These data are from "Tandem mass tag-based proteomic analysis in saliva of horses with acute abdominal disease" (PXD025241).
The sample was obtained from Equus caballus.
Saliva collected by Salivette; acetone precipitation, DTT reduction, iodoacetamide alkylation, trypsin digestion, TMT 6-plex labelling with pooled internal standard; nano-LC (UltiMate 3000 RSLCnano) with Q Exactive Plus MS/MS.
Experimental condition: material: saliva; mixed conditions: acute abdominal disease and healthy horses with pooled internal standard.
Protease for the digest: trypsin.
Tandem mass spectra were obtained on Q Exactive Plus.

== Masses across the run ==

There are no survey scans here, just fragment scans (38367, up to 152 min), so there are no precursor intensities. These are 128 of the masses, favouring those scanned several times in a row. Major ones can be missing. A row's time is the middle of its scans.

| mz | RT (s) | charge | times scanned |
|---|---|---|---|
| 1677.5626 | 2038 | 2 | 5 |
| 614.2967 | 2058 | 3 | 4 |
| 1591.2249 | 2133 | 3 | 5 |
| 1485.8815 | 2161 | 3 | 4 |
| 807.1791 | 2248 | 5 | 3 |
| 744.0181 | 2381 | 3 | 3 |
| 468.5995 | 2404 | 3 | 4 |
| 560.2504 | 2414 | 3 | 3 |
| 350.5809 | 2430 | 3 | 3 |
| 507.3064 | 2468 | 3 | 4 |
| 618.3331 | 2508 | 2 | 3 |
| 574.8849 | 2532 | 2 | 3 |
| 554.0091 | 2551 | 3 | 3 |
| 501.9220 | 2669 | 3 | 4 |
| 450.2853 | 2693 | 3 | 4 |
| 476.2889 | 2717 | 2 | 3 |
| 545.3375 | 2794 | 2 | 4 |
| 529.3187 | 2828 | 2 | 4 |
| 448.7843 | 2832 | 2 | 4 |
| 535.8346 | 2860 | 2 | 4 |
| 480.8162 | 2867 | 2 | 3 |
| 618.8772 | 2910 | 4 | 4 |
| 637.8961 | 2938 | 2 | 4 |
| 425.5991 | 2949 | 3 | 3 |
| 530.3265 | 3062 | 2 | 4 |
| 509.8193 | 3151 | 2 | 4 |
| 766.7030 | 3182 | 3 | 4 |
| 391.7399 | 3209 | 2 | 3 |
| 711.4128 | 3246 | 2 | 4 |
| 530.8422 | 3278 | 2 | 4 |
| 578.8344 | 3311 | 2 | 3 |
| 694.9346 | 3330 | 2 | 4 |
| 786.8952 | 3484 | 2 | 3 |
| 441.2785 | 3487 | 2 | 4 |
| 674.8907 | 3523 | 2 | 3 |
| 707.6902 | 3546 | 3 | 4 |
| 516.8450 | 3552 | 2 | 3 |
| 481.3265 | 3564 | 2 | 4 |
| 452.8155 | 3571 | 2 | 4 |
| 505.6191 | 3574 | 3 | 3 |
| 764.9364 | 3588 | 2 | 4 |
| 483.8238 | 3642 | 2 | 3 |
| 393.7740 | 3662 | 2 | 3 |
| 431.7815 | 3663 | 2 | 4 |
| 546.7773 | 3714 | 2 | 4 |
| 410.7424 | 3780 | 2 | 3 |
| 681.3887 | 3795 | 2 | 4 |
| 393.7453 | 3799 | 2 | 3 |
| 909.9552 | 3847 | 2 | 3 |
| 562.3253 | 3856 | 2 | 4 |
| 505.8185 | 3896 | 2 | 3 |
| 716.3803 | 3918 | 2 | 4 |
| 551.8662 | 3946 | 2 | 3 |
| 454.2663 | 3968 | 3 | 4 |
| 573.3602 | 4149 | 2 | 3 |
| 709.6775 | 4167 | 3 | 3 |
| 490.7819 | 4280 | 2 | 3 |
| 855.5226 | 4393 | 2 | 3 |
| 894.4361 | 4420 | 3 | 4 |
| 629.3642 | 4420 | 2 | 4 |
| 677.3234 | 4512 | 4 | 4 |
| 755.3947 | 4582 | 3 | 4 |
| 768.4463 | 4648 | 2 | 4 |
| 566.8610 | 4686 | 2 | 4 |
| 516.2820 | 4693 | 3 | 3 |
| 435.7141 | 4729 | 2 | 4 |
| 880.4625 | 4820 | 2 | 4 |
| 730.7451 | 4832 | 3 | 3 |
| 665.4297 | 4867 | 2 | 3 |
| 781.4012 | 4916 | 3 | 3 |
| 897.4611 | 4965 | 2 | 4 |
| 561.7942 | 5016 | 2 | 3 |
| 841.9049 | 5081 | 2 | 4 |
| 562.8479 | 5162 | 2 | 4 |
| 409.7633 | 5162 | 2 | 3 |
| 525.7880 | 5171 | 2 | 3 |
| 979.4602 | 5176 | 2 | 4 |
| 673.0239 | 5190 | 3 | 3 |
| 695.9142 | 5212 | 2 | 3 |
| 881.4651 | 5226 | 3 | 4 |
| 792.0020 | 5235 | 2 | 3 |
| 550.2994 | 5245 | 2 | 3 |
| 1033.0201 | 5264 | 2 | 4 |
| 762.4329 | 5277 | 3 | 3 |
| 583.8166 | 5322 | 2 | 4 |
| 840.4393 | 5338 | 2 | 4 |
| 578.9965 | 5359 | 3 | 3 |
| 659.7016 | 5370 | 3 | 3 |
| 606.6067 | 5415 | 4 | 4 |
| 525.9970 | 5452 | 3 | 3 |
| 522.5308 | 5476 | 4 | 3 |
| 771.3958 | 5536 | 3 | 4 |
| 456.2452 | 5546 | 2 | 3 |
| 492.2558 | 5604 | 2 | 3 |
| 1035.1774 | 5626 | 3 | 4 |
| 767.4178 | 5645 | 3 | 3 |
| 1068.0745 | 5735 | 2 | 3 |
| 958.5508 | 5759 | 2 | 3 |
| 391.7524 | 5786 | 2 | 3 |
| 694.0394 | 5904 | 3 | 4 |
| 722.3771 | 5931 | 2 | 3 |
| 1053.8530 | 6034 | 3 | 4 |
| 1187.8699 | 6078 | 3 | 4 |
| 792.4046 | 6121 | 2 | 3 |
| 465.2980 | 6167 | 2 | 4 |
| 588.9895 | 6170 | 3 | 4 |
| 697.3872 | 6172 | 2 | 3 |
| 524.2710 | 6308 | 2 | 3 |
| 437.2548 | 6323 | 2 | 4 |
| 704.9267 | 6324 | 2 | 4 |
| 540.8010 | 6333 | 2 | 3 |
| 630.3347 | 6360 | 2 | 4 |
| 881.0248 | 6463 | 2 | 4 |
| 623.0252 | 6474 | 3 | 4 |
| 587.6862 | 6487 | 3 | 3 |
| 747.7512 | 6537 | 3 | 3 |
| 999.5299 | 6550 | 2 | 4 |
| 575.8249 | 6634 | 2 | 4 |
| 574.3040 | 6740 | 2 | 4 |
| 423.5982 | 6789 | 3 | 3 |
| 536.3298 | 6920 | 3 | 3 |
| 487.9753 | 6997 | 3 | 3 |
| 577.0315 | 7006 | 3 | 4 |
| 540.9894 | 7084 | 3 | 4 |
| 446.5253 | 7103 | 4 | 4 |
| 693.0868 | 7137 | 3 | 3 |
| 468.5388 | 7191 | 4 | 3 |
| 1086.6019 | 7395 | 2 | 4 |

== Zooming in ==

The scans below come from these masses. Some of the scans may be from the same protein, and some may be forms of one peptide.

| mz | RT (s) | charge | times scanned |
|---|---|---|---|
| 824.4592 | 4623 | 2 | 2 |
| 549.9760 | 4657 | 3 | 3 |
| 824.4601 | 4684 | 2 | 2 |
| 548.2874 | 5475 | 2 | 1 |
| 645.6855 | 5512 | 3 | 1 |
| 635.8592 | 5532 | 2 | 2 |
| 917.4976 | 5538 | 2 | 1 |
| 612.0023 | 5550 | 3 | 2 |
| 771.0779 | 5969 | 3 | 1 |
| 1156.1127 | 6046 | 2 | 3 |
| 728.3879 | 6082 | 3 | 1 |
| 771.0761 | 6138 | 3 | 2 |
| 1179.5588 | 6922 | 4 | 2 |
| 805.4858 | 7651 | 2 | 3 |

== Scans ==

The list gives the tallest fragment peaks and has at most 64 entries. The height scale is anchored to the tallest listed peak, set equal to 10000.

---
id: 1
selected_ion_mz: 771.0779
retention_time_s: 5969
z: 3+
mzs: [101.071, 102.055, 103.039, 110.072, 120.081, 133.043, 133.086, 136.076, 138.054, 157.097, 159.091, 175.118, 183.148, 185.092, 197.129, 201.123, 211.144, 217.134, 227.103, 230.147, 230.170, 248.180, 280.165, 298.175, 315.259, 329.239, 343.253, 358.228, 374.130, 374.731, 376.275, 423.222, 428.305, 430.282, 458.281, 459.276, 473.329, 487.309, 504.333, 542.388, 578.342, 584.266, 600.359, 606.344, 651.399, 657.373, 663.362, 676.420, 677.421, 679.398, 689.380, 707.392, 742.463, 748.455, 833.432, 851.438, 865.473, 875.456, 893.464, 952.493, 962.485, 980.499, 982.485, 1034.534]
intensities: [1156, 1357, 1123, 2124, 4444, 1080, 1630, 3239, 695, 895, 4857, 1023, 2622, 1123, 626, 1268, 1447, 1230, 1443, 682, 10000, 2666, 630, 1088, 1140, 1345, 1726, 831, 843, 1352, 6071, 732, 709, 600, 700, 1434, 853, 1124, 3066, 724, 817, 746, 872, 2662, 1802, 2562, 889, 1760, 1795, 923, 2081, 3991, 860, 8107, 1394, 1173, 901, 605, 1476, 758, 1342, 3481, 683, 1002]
Sequence: [TMT6plex]-GATFTWSPLSGNDPFQK[TMT6plex]
How sure: 0.99
Other contenders: none in contention
Protein: Ig-like domain-containing protein (H9GZV1)
Matched peaks: 230.170: tag ion | 748.455: y4 | 376.275: y1 | 159.091: imm W | 120.081: imm F | 707.392: b5 | 980.499: b7 | 504.333: y2 | 606.344: b4 | 183.148: internal PL-CO | 689.380: b5-H2O | 651.399: y3 | 893.464: b6 | 211.144: internal PL | 459.276: b3 | 374.731: y4++ | 962.485: b7-H2O | 201.123: internal LS | 101.071: imm Q | 487.309: y2-NH3 | 185.092: internal SP | 298.175: internal SPL | 1034.534: y7 | 679.398: a5 | 865.473: a6 | 157.097: internal SP-CO | 374.130: internal SGND | 358.228: b2 | 584.266: internal PLSGND | 280.165: internal SPL-H2O | 875.456: b6-H2O

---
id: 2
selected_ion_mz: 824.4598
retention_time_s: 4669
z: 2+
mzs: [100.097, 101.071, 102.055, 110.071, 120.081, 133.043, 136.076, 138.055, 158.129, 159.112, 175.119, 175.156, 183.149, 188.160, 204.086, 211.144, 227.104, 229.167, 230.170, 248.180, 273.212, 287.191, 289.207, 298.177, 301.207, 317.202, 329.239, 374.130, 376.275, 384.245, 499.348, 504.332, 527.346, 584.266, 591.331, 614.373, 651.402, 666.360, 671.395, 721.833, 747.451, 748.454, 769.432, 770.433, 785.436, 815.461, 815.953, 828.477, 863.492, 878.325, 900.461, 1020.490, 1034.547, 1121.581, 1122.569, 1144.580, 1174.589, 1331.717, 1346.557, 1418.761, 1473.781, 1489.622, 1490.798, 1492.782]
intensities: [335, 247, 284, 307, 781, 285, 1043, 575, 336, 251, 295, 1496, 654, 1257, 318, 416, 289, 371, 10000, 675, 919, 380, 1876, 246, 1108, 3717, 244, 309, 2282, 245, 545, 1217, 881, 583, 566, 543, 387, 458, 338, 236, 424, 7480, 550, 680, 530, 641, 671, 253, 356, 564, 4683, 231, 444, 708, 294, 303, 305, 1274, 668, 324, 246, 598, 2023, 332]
Compared with scan 1, the neutral mass is about 663.31 Da lighter. Recurring here: that scan's y1, y2, y3, y4 and y7.
Sequence: [TMT6plex]-SPLSGNDPFQK[TMT6plex]
How sure: 0.99
Other contenders: none in contention
Protein: Ig-like domain-containing protein (H9GZV1)
Matched peaks: 230.170: tag ion | 748.454: y4 | 900.461: b7 | 317.202: b1 | 376.275: y1 | 289.207: a1 | 1331.717: y10 | 504.332: y2 | 527.346: b3 | 120.081: imm F | 1121.581: y8 | 815.953: precursor-NH3++ | 183.149: internal PL-CO | 815.461: precursor-H2O++ | 584.266: internal PLSGND | 499.348: a3 | 614.373: b4 | 785.436: b6 | 666.360: y10++ | 1034.547: y7 | 211.144: internal PL | 651.402: y3 | 863.492: y5 | 671.395: b5 | 374.130: internal SGND | 1144.580: b9 | 101.071: imm Q | 298.177: internal PLS

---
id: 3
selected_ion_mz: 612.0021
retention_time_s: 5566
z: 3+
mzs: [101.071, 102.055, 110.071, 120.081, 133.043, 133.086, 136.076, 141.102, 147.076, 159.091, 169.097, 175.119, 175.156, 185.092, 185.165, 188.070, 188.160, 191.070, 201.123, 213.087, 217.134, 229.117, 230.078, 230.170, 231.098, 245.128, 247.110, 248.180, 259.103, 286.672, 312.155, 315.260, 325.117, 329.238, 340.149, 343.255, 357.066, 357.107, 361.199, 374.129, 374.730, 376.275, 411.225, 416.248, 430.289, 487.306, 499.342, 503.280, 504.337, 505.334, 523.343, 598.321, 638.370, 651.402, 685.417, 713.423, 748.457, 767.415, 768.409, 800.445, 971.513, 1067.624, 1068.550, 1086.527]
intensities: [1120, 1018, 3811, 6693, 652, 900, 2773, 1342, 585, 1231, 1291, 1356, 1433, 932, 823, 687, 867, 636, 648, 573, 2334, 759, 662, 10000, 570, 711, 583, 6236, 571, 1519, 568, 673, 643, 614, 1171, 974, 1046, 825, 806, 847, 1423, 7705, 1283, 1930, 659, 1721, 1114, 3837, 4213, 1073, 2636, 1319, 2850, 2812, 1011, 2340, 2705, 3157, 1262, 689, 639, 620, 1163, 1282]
Against scan 2, this peptide measures about 186.08 Da heavier. The peaks in common include scan 2's y1, y2, y3 and y4. Shifted by that mass: that scan's b1 to 503.280 (b2 here), b3 to 713.423 (b4 here), b4 to 800.445 (b5 here), b6 to 971.513 (b7 here).
Sequence: [TMT6plex]-WSPLSGNDPFQK[TMT6plex]
How sure: 0.99
Other contenders: none in contention
Protein: Ig-like domain-containing protein (H9GZV1)
Matched peaks: 230.170: tag ion | 376.275: y1 | 120.081: imm F | 504.337: y2 | 503.280: b2 | 651.402: y3 | 748.457: y4 | 713.423: b4 | 416.248: b1 | 487.306: y2-NH3 | 374.730: y4++ | 159.091: imm W | 101.071: imm Q | 685.417: a4 | 374.129: internal SGND | 800.445: b5 | 971.513: b7 | 259.103: internal SGN

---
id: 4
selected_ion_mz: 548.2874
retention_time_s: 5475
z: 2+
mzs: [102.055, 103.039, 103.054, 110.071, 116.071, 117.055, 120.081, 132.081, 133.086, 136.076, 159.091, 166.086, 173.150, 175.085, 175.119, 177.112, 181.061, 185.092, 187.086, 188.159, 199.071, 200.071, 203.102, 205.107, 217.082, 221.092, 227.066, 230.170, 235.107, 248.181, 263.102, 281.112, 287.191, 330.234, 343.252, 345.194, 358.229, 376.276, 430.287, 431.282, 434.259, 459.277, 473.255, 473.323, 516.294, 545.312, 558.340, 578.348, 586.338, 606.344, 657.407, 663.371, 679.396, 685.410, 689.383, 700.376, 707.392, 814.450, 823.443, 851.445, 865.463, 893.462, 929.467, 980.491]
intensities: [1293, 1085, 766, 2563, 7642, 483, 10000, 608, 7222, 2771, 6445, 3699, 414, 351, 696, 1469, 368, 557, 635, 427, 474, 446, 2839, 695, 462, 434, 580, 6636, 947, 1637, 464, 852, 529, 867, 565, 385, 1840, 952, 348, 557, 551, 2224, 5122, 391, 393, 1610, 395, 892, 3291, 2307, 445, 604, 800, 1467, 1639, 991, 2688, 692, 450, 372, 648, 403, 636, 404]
Compared with scan 1, the neutral mass is about 1215.65 Da lighter. The peaks in common include scan 1's b2, b3, b4, b5, b6 and b7.
Sequence: [TMT6plex]-GATFTWSP
How sure: 0.99
Other contenders: none in contention
Protein: Ig-like domain-containing protein (H9GZV1)
Matched peaks: 120.081: imm F | 116.071: y1 | 230.170: tag ion | 159.091: imm W | 203.102: y2 | 707.392: b5 | 606.344: b4 | 459.277: b3 | 358.229: b2 | 689.383: b5-H2O | 578.348: a4 | 330.234: a2 | 679.396: a5 | 185.092: y2-H2O | 431.282: a3 | 287.191: b1 | 980.491: b7 | 893.462: b6

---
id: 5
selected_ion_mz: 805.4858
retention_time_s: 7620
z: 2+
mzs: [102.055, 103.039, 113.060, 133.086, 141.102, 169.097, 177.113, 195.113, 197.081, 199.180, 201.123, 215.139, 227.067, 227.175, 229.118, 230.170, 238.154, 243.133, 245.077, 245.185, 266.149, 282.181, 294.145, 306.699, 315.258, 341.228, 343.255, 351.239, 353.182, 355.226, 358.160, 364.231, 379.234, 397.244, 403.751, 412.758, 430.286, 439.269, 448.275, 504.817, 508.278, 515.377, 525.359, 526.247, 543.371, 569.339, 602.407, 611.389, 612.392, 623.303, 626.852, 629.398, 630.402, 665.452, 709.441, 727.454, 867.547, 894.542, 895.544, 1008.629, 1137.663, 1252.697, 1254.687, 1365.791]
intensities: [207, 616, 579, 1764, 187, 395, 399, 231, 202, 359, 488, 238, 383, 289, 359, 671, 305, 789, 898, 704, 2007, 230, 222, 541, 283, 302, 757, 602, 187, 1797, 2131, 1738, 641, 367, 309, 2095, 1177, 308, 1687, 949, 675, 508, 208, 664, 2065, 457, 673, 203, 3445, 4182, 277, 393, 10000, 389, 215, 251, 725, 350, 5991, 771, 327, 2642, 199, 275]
Sequence: [TMT6plex]-LSLSPPAIEDLLL
How sure: 0.99
Other contenders: none in contention
Protein: Ig-like domain-containing protein (H9GZV1)
Matched peaks: 630.402: b4 | 895.544: b7 | 623.303: internal PPAIED | 612.392: b4-H2O | 1252.697: b10 | 358.160: internal IED | 543.371: b3 | 266.149: internal PPA | 430.286: b2 | 245.077: internal ED | 243.133: internal IE | 1008.629: b8 | 343.255: b1 | 867.547: a7 | 245.185: y2 | 508.278: internal PPAIE | 602.407: a4 | 230.170: tag ion | 526.247: internal PAIED | 379.234: internal PPAI | 515.377: a3 | 201.123: internal SL | 169.097: internal PA | 227.067: internal ED-H2O | 229.118: internal DL | 1137.663: b9 | 227.175: y2-H2O | 315.258: a1 | 1365.791: b11 | 727.454: b5 | 215.139: internal IE-CO | 195.113: internal PP | 282.181: internal PAI | 709.441: b5-H2O | 525.359: b3-H2O | 102.055: imm E | 141.102: internal PA-CO | 353.182: internal SPPA

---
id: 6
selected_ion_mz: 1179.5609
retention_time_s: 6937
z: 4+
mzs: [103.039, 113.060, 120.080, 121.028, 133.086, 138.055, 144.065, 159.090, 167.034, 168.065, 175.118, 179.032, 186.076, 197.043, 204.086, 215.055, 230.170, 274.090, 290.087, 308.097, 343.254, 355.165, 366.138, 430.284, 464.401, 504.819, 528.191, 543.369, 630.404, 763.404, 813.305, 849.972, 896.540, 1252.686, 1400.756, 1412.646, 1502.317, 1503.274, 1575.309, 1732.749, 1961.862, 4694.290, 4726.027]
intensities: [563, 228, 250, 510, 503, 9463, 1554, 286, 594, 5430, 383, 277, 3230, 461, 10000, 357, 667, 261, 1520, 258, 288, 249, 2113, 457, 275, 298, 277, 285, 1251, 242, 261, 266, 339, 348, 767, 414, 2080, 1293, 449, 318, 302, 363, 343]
Sequence: [TMT6plex]-LSLSPPAIEDLLLSSNASLTC[Carbamidomethyl]TLR carrying about 1915 Da of N-glycan of unsettled composition
How sure: 0.90
Other contenders: none in contention
Protein: Ig-like domain-containing protein (H9GZV1)
Matched peaks: 204.086: HexNAc | 138.055: HexNAc fragment | 168.065: HexNAc-2H2O | 186.076: HexNAc-H2O | 366.138: HexHexNAc | 1502.317: Y1++ | 144.065: HexNAc fragment | 630.404: b4 | 1400.756: Y0++ | 230.170: tag ion | 430.284: b2 | 1575.309: Y1+Fuc++ | 175.118: y1 | 1252.686: b10 | 343.254: b1 | 543.369: b3 | 528.191: Hex2HexNAc | 763.404: y6

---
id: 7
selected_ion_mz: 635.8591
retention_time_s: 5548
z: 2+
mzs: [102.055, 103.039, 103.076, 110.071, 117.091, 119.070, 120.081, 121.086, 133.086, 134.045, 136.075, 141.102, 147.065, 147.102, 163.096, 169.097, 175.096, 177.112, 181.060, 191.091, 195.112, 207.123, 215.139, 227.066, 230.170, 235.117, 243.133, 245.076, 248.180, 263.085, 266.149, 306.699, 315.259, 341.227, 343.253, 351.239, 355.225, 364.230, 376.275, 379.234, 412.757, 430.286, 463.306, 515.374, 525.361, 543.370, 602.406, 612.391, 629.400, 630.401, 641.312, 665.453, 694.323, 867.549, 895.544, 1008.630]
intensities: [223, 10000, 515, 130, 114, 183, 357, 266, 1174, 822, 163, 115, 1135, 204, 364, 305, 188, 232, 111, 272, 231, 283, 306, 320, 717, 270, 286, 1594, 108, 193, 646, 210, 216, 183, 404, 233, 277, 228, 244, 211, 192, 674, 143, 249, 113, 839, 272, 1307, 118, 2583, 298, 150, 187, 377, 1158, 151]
Relative to scan 5, the neutral mass is about 339.25 Da lighter. Shared peaks include scan 5's b1, b2, b3, b4, b7 and b8.
Sequence: [TMT6plex]-LSLSPPAIED
How sure: 0.99
Other contenders: none in contention
Protein: Ig-like domain-containing protein (H9GZV1)
Matched peaks: 630.401: b4 | 245.076: y2-H2O | 612.391: b4-H2O | 895.544: b7 | 543.370: b3 | 134.045: y1 | 230.170: tag ion | 430.286: b2 | 266.149: internal PPA | 343.253: b1 | 867.549: a7 | 641.312: y6 | 602.406: a4 | 515.374: a3 | 102.055: imm E | 315.259: a1 | 379.234: internal PPAI | 263.085: y2 | 1008.630: b8 | 525.361: b3-H2O

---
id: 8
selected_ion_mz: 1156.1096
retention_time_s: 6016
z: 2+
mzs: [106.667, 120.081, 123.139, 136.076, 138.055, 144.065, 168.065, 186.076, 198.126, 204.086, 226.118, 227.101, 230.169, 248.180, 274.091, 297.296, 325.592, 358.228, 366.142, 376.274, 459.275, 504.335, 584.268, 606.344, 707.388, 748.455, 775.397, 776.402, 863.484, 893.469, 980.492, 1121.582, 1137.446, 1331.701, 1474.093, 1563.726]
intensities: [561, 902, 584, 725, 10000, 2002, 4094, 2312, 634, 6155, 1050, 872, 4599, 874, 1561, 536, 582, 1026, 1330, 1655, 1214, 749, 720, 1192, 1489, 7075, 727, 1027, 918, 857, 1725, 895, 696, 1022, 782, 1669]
Same neutral mass as scan 1, at another charge. Shared peaks include that scan's b3, b4, b5, b6, b7, y1, y2 and y4.
Sequence: [TMT6plex]-GATFTWSPLSGNDPFQK[TMT6plex]
How sure: 0.99
Other contenders: none in contention
Protein: Ig-like domain-containing protein (H9GZV1)
Matched peaks: 748.455: y4 | 230.169: tag ion | 980.492: b7 | 376.274: y1 | 707.388: b5 | 459.275: b3 | 606.344: b4 | 358.228: b2 | 1331.701: y10 | 863.484: y5 | 120.081: imm F | 1121.582: y8 | 893.469: b6 | 504.335: y2 | 584.268: internal PLSGND

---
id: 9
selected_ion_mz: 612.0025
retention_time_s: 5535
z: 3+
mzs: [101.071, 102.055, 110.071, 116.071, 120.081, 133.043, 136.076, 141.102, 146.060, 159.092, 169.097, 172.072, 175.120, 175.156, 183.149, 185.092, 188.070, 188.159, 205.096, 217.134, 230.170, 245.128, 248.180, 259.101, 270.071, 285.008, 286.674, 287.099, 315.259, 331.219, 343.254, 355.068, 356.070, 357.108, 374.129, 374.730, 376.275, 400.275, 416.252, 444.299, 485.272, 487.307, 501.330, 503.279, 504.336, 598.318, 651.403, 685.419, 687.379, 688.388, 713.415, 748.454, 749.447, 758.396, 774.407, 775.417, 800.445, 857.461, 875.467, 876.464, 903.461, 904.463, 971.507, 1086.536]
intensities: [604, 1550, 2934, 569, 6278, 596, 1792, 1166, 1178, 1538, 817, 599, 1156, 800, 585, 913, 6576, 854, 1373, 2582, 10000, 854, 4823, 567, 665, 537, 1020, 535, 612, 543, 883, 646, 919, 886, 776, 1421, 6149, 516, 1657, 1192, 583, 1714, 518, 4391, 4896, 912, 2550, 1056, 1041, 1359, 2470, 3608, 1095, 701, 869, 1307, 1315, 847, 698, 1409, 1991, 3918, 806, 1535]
Same precursor as scan 3. Shared peaks include scan 3's b4, b5, b7, y1, y2, y3, y4 and y4++.
Sequence: [TMT6plex]-WSPLSGNDPFQK[TMT6plex]
How sure: 0.99
Other contenders: none in contention
Protein: Ig-like domain-containing protein (H9GZV1)
Matched peaks: 230.170: tag ion | 120.081: imm F | 376.275: y1 | 504.336: y2 | 503.279: b2 | 748.454: y4 | 651.403: y3 | 713.415: b4 | 487.307: y2-NH3 | 416.252: b1 | 159.092: imm W | 1086.536: b8 | 374.730: y4++ | 800.445: b5 | 685.419: a4 | 857.461: b6 | 971.507: b7 | 374.129: internal SGND | 101.071: imm Q | 485.272: b2-H2O | 259.101: internal SGN | 287.099: internal GND

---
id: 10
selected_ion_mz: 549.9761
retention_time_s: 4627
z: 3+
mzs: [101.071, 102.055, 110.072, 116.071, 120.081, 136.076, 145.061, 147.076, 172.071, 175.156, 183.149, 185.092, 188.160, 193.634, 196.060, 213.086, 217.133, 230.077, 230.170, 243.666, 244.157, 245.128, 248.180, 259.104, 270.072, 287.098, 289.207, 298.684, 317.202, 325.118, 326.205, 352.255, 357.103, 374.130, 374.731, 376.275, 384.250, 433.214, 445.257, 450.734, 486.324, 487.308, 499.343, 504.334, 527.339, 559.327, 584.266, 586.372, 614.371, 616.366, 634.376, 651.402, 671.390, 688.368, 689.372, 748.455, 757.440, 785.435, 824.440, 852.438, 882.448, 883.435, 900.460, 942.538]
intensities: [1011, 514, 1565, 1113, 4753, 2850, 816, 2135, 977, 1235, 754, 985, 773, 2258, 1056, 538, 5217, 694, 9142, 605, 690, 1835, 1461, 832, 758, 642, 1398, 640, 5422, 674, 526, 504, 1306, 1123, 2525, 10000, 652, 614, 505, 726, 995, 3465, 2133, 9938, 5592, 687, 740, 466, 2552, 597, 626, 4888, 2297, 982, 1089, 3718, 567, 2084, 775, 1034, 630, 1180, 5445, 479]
The same neutral mass as scan 2, at another charge. Shared peaks include scan 2's b4, b5, b6, b7, y1, y2, y3 and y4.
Sequence: [TMT6plex]-SPLSGNDPFQK[TMT6plex]
How sure: 0.99
Other contenders: none in contention
Protein: Ig-like domain-containing protein (H9GZV1)
Matched peaks: 376.275: y1 | 504.334: y2 | 230.170: tag ion | 527.339: b3 | 900.460: b7 | 317.202: b1 | 217.133: internal PF-CO | 651.402: y3 | 120.081: imm F | 748.455: y4 | 487.308: y2-NH3 | 614.371: b4 | 374.731: y4++ | 671.390: b5 | 499.343: a3 | 785.435: b6 | 245.128: internal PF | 289.207: a1 | 883.435: b7-NH3 | 374.130: internal SGND | 101.071: imm Q | 486.324: y2-H2O | 185.092: internal DP-CO | 172.071: internal GN | 259.104: internal SGN | 145.061: internal SG | 584.266: internal PLSGND | 230.077: internal ND | 244.157: y2-NH3++ | 287.098: internal GND | 882.448: b7-H2O | 634.376: y3-NH3 | 757.440: a6 | 213.086: internal DP | 326.205: y3++ | 586.372: a4

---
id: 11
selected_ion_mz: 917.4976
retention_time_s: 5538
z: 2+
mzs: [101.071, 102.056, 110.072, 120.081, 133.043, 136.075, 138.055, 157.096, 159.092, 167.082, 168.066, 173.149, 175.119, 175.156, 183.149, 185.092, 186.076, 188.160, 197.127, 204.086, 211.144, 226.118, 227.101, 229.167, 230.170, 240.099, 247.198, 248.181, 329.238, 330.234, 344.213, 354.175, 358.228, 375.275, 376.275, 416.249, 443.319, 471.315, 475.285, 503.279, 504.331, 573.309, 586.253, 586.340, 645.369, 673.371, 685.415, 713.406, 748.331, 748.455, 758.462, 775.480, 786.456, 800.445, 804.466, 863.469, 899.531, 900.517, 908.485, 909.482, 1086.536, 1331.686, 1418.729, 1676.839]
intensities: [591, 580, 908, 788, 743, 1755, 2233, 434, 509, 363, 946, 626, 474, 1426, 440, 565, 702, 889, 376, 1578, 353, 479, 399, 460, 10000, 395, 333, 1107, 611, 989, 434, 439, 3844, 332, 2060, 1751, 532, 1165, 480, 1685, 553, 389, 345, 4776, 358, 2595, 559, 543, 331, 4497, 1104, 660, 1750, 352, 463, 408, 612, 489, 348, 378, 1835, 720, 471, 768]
Same neutral mass as scan 3, in a different charge state and at about the same time. The peaks in common include scan 3's b1, b2, b4, b5, y1, y2 and y4.
Sequence: [TMT6plex]-WSPLSGNDPFQK[TMT6plex]
How sure: 0.99
Other contenders: none in contention
Protein: Ig-like domain-containing protein (H9GZV1)
Matched peaks: 230.170: tag ion | 748.455: y4 | 376.275: y1 | 1086.536: b8 | 416.249: b1 | 503.279: b2 | 120.081: imm F | 1331.686: y10 | 101.071: imm Q | 685.415: a4 | 504.331: y2 | 713.406: b4 | 159.092: imm W | 475.285: a2 | 1418.729: y11 | 863.469: y5 | 800.445: b5 | 908.485: precursor-H2O++

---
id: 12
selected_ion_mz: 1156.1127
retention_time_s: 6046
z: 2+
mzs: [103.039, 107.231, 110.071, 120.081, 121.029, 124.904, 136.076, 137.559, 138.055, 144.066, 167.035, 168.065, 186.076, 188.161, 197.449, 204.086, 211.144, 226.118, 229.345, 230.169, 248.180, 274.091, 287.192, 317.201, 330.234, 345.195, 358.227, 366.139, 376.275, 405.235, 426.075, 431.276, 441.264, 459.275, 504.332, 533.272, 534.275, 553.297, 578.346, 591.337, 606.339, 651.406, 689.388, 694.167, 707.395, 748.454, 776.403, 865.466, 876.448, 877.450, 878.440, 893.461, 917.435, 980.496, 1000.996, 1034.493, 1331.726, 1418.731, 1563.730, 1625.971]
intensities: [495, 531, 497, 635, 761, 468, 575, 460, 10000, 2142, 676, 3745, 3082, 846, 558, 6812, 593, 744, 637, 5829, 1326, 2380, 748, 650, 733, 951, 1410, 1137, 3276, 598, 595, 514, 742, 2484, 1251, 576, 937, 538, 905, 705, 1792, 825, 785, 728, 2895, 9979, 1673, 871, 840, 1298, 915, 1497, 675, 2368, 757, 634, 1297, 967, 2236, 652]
Same neutral mass as scan 1, in a different charge state. Recurring here: scan 1's b4, b5, b6, b7, y1, y2, y3 and y4.
Sequence: [TMT6plex]-GATFTWSPLSGNDPFQK[TMT6plex]
How sure: 0.99
Other contenders: none in contention
Protein: Ig-like domain-containing protein (H9GZV1)
Matched peaks: 748.454: y4 | 230.169: tag ion | 376.275: y1 | 707.395: b5 | 459.275: b3 | 980.496: b7 | 606.339: b4 | 893.461: b6 | 358.227: b2 | 1331.726: y10 | 504.332: y2 | 1418.731: y11 | 578.346: a4 | 651.406: y3 | 689.388: b5-H2O | 287.192: b1 | 441.264: b3-H2O | 330.234: a2 | 120.081: imm F | 431.276: a3

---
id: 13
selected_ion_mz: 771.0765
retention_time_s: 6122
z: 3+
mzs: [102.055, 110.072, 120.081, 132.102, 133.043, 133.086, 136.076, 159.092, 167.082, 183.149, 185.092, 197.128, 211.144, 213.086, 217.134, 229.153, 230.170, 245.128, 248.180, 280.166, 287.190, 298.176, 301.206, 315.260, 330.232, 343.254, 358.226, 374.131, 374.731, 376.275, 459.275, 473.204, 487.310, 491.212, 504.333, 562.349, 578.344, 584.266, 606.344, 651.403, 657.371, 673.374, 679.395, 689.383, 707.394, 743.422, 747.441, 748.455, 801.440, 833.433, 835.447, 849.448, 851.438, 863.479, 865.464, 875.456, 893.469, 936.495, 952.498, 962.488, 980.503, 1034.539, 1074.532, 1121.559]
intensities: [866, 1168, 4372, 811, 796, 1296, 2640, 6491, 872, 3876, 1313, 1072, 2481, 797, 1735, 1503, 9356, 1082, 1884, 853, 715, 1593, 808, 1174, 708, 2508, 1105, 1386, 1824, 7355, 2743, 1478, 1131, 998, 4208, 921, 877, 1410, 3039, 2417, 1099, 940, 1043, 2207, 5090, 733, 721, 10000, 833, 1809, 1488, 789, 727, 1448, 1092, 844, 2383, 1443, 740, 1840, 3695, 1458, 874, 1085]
Same neutral mass as scan 8, at another charge, but 2 min later. The peaks in common include scan 8's b4, b5, b6, b7, y1, y2, y4 and y5.
Sequence: [TMT6plex]-GATFTWSPLSGNDPFQK[TMT6plex]
How sure: 0.99
Other contenders: none in contention
Protein: Ig-like domain-containing protein (H9GZV1)
Matched peaks: 748.455: y4 | 230.170: tag ion | 376.275: y1 | 159.092: imm W | 707.394: b5 | 120.081: imm F | 504.333: y2 | 183.149: internal PL-CO | 980.503: b7 | 606.344: b4 | 459.275: b3 | 211.144: internal PL | 651.403: y3 | 893.469: b6 | 689.383: b5-H2O | 962.488: b7-H2O | 374.731: y4++ | 217.134: internal PF-CO | 298.176: internal SPL | 1034.539: y7 | 863.479: y5 | 584.266: internal PLSGND | 374.131: internal SGND | 185.092: internal SP | 487.310: y2-NH3 | 358.226: b2 | 245.128: internal PF | 679.395: a5 | 578.344: a4 | 167.082: internal SP-H2O | 280.166: internal SPL-H2O | 875.456: b6-H2O | 213.086: internal DP | 287.190: b1 | 330.232: a2

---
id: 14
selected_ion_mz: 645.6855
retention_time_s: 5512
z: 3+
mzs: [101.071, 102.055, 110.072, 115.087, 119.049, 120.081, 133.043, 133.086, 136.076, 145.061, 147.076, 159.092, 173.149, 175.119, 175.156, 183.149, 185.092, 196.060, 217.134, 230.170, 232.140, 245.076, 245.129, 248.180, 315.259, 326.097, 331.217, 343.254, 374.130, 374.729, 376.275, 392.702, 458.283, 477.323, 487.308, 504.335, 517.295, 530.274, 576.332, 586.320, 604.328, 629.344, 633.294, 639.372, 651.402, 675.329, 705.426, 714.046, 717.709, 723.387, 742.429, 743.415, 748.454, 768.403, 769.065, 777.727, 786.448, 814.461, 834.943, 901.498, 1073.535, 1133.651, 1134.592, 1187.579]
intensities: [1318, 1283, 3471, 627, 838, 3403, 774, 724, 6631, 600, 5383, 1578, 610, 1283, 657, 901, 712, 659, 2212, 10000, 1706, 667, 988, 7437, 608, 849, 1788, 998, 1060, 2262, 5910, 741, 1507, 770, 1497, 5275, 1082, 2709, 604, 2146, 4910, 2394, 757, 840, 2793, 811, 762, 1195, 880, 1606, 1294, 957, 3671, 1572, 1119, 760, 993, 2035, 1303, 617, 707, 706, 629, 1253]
Against scan 9, this peptide measures about 101.05 Da heavier. Recurring here: that scan's y1, y2, y3, y4 and y4++. Moved by the same mass: scan 9's b1 to 517.295 (b2 here), b2 to 604.328 (b3 here), b4 to 814.461 (b5 here), b5 to 901.498 (b6 here), b8 to 1187.579 (b9 here).
Sequence: [TMT6plex]-TWSPLSGNDPFQK[TMT6plex]
How sure: 0.99
Other contenders: none in contention
Protein: Ig-like domain-containing protein (H9GZV1)
Matched peaks: 230.170: tag ion | 376.275: y1 | 504.335: y2 | 604.328: b3 | 748.454: y4 | 120.081: imm F | 651.402: y3 | 374.729: y4++ | 586.320: b3-H2O | 814.461: b5 | 331.217: b1 | 159.092: imm W | 487.308: y2-NH3 | 101.071: imm Q | 1187.579: b9 | 517.295: b2 | 374.130: internal SGND | 901.498: b6 | 576.332: a3

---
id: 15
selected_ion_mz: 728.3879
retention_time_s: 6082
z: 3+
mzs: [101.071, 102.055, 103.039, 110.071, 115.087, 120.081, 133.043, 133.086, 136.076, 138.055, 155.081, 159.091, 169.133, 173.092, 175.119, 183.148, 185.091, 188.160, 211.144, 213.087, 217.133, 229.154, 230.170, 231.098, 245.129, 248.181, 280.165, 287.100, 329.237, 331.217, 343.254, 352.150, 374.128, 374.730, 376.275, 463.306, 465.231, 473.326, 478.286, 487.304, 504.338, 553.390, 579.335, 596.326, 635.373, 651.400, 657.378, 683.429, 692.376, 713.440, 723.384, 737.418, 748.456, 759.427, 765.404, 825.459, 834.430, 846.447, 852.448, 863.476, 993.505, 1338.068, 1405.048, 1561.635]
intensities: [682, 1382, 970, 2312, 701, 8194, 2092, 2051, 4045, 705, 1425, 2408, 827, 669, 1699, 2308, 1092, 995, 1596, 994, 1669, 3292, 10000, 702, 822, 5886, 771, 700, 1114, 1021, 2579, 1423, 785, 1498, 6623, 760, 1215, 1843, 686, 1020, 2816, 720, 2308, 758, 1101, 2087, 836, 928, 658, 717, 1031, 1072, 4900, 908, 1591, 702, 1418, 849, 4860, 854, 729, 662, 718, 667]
Against scan 8, the neutral mass is about 128.06 Da lighter. Shared peaks include that scan's y1, y2, y4 and y5. Shifted by that mass: that scan's b3 to 331.217 (b1 here), b4 to 478.286 (b2 here), b5 to 579.335 (b3 here), b6 to 765.404 (b4 here), b7 to 852.448 (b5 here).
Sequence: [TMT6plex]-TFTWSPLSGNDPFQK[TMT6plex]
How sure: 0.99
Other contenders: none in contention
Protein: Ig-like domain-containing protein (H9GZV1)
Matched peaks: 230.170: tag ion | 120.081: imm F | 376.275: y1 | 748.456: y4 | 852.448: b5 | 504.338: y2 | 159.091: imm W | 579.335: b3 | 651.400: y3 | 765.404: b4 | 374.730: y4++ | 834.430: b5-H2O | 737.418: a4 | 331.217: b1 | 487.304: y2-NH3 | 863.476: y5 | 846.447: y5-NH3 | 374.128: internal SGND | 287.100: internal GND | 478.286: b2 | 101.071: imm Q

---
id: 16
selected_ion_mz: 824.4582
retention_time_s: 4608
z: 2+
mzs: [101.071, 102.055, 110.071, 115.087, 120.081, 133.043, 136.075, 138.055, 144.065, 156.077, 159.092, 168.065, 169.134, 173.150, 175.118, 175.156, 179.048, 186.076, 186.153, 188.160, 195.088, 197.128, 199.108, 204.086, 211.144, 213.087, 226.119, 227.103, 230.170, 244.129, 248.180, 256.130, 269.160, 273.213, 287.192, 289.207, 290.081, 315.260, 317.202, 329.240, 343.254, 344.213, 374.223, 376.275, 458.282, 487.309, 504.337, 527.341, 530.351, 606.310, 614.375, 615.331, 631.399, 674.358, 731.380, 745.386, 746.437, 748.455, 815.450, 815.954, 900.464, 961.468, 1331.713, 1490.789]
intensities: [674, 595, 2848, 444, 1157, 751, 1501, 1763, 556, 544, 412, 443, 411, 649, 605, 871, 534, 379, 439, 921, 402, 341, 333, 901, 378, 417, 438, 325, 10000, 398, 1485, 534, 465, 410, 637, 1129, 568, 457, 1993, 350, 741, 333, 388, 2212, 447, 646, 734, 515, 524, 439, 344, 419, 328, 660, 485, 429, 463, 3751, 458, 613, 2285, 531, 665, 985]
The same precursor as scan 2. The peaks in common include that scan's b1, b3, b4, b7, y1, y2, y4 and y10.
Sequence: [TMT6plex]-SPLSGNDPFQK[TMT6plex]
How sure: 0.99
Other contenders: none in contention
Protein: Ig-like domain-containing protein (H9GZV1)
Matched peaks: 230.170: tag ion | 748.455: y4 | 900.464: b7 | 376.275: y1 | 317.202: b1 | 120.081: imm F | 289.207: a1 | 504.337: y2 | 101.071: imm Q | 1331.713: y10 | 487.309: y2-NH3 | 815.954: precursor-NH3++ | 527.341: b3 | 815.450: precursor-H2O++ | 614.375: b4

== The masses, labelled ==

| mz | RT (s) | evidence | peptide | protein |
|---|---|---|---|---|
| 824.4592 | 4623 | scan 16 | [TMT6plex]-SPLSGNDPFQK[TMT6plex] | Ig-like domain-containing protein (H9GZV1) |
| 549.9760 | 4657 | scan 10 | [TMT6plex]-SPLSGNDPFQK[TMT6plex] | Ig-like domain-containing protein (H9GZV1) |
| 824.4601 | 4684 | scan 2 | [TMT6plex]-SPLSGNDPFQK[TMT6plex] | Ig-like domain-containing protein (H9GZV1) |
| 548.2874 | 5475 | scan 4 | [TMT6plex]-GATFTWSP | Ig-like domain-containing protein (H9GZV1) |
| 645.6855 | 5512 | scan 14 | [TMT6plex]-TWSPLSGNDPFQK[TMT6plex] | Ig-like domain-containing protein (H9GZV1) |
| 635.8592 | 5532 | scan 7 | [TMT6plex]-LSLSPPAIED | Ig-like domain-containing protein (H9GZV1) |
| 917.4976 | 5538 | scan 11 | [TMT6plex]-WSPLSGNDPFQK[TMT6plex] | Ig-like domain-containing protein (H9GZV1) |
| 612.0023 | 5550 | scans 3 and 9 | [TMT6plex]-WSPLSGNDPFQK[TMT6plex] | Ig-like domain-containing protein (H9GZV1) |
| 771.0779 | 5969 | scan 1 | [TMT6plex]-GATFTWSPLSGNDPFQK[TMT6plex] | Ig-like domain-containing protein (H9GZV1) |
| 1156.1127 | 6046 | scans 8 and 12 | [TMT6plex]-GATFTWSPLSGNDPFQK[TMT6plex] | Ig-like domain-containing protein (H9GZV1) |
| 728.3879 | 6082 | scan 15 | [TMT6plex]-TFTWSPLSGNDPFQK[TMT6plex] | Ig-like domain-containing protein (H9GZV1) |
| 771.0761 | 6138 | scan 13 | [TMT6plex]-GATFTWSPLSGNDPFQK[TMT6plex] | Ig-like domain-containing protein (H9GZV1) |
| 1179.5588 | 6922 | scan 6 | [TMT6plex]-LSLSPPAIEDLLLSSNASLTC[Carbamidomethyl]TLR carrying about 1915 Da of N-glycan of unsettled composition | Ig-like domain-containing protein (H9GZV1) |
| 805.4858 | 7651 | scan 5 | [TMT6plex]-LSLSPPAIEDLLL | Ig-like domain-containing protein (H9GZV1) |

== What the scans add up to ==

- Scans 1, 2, 3, 4, 5, 6, 7, 8, 9, 10, 11, 12, 13, 14, 15 and 16: 9 peptides of Ig-like domain-containing protein (H9GZV1). These scans cover residues 135-158 and 165-181 of its 362 residues.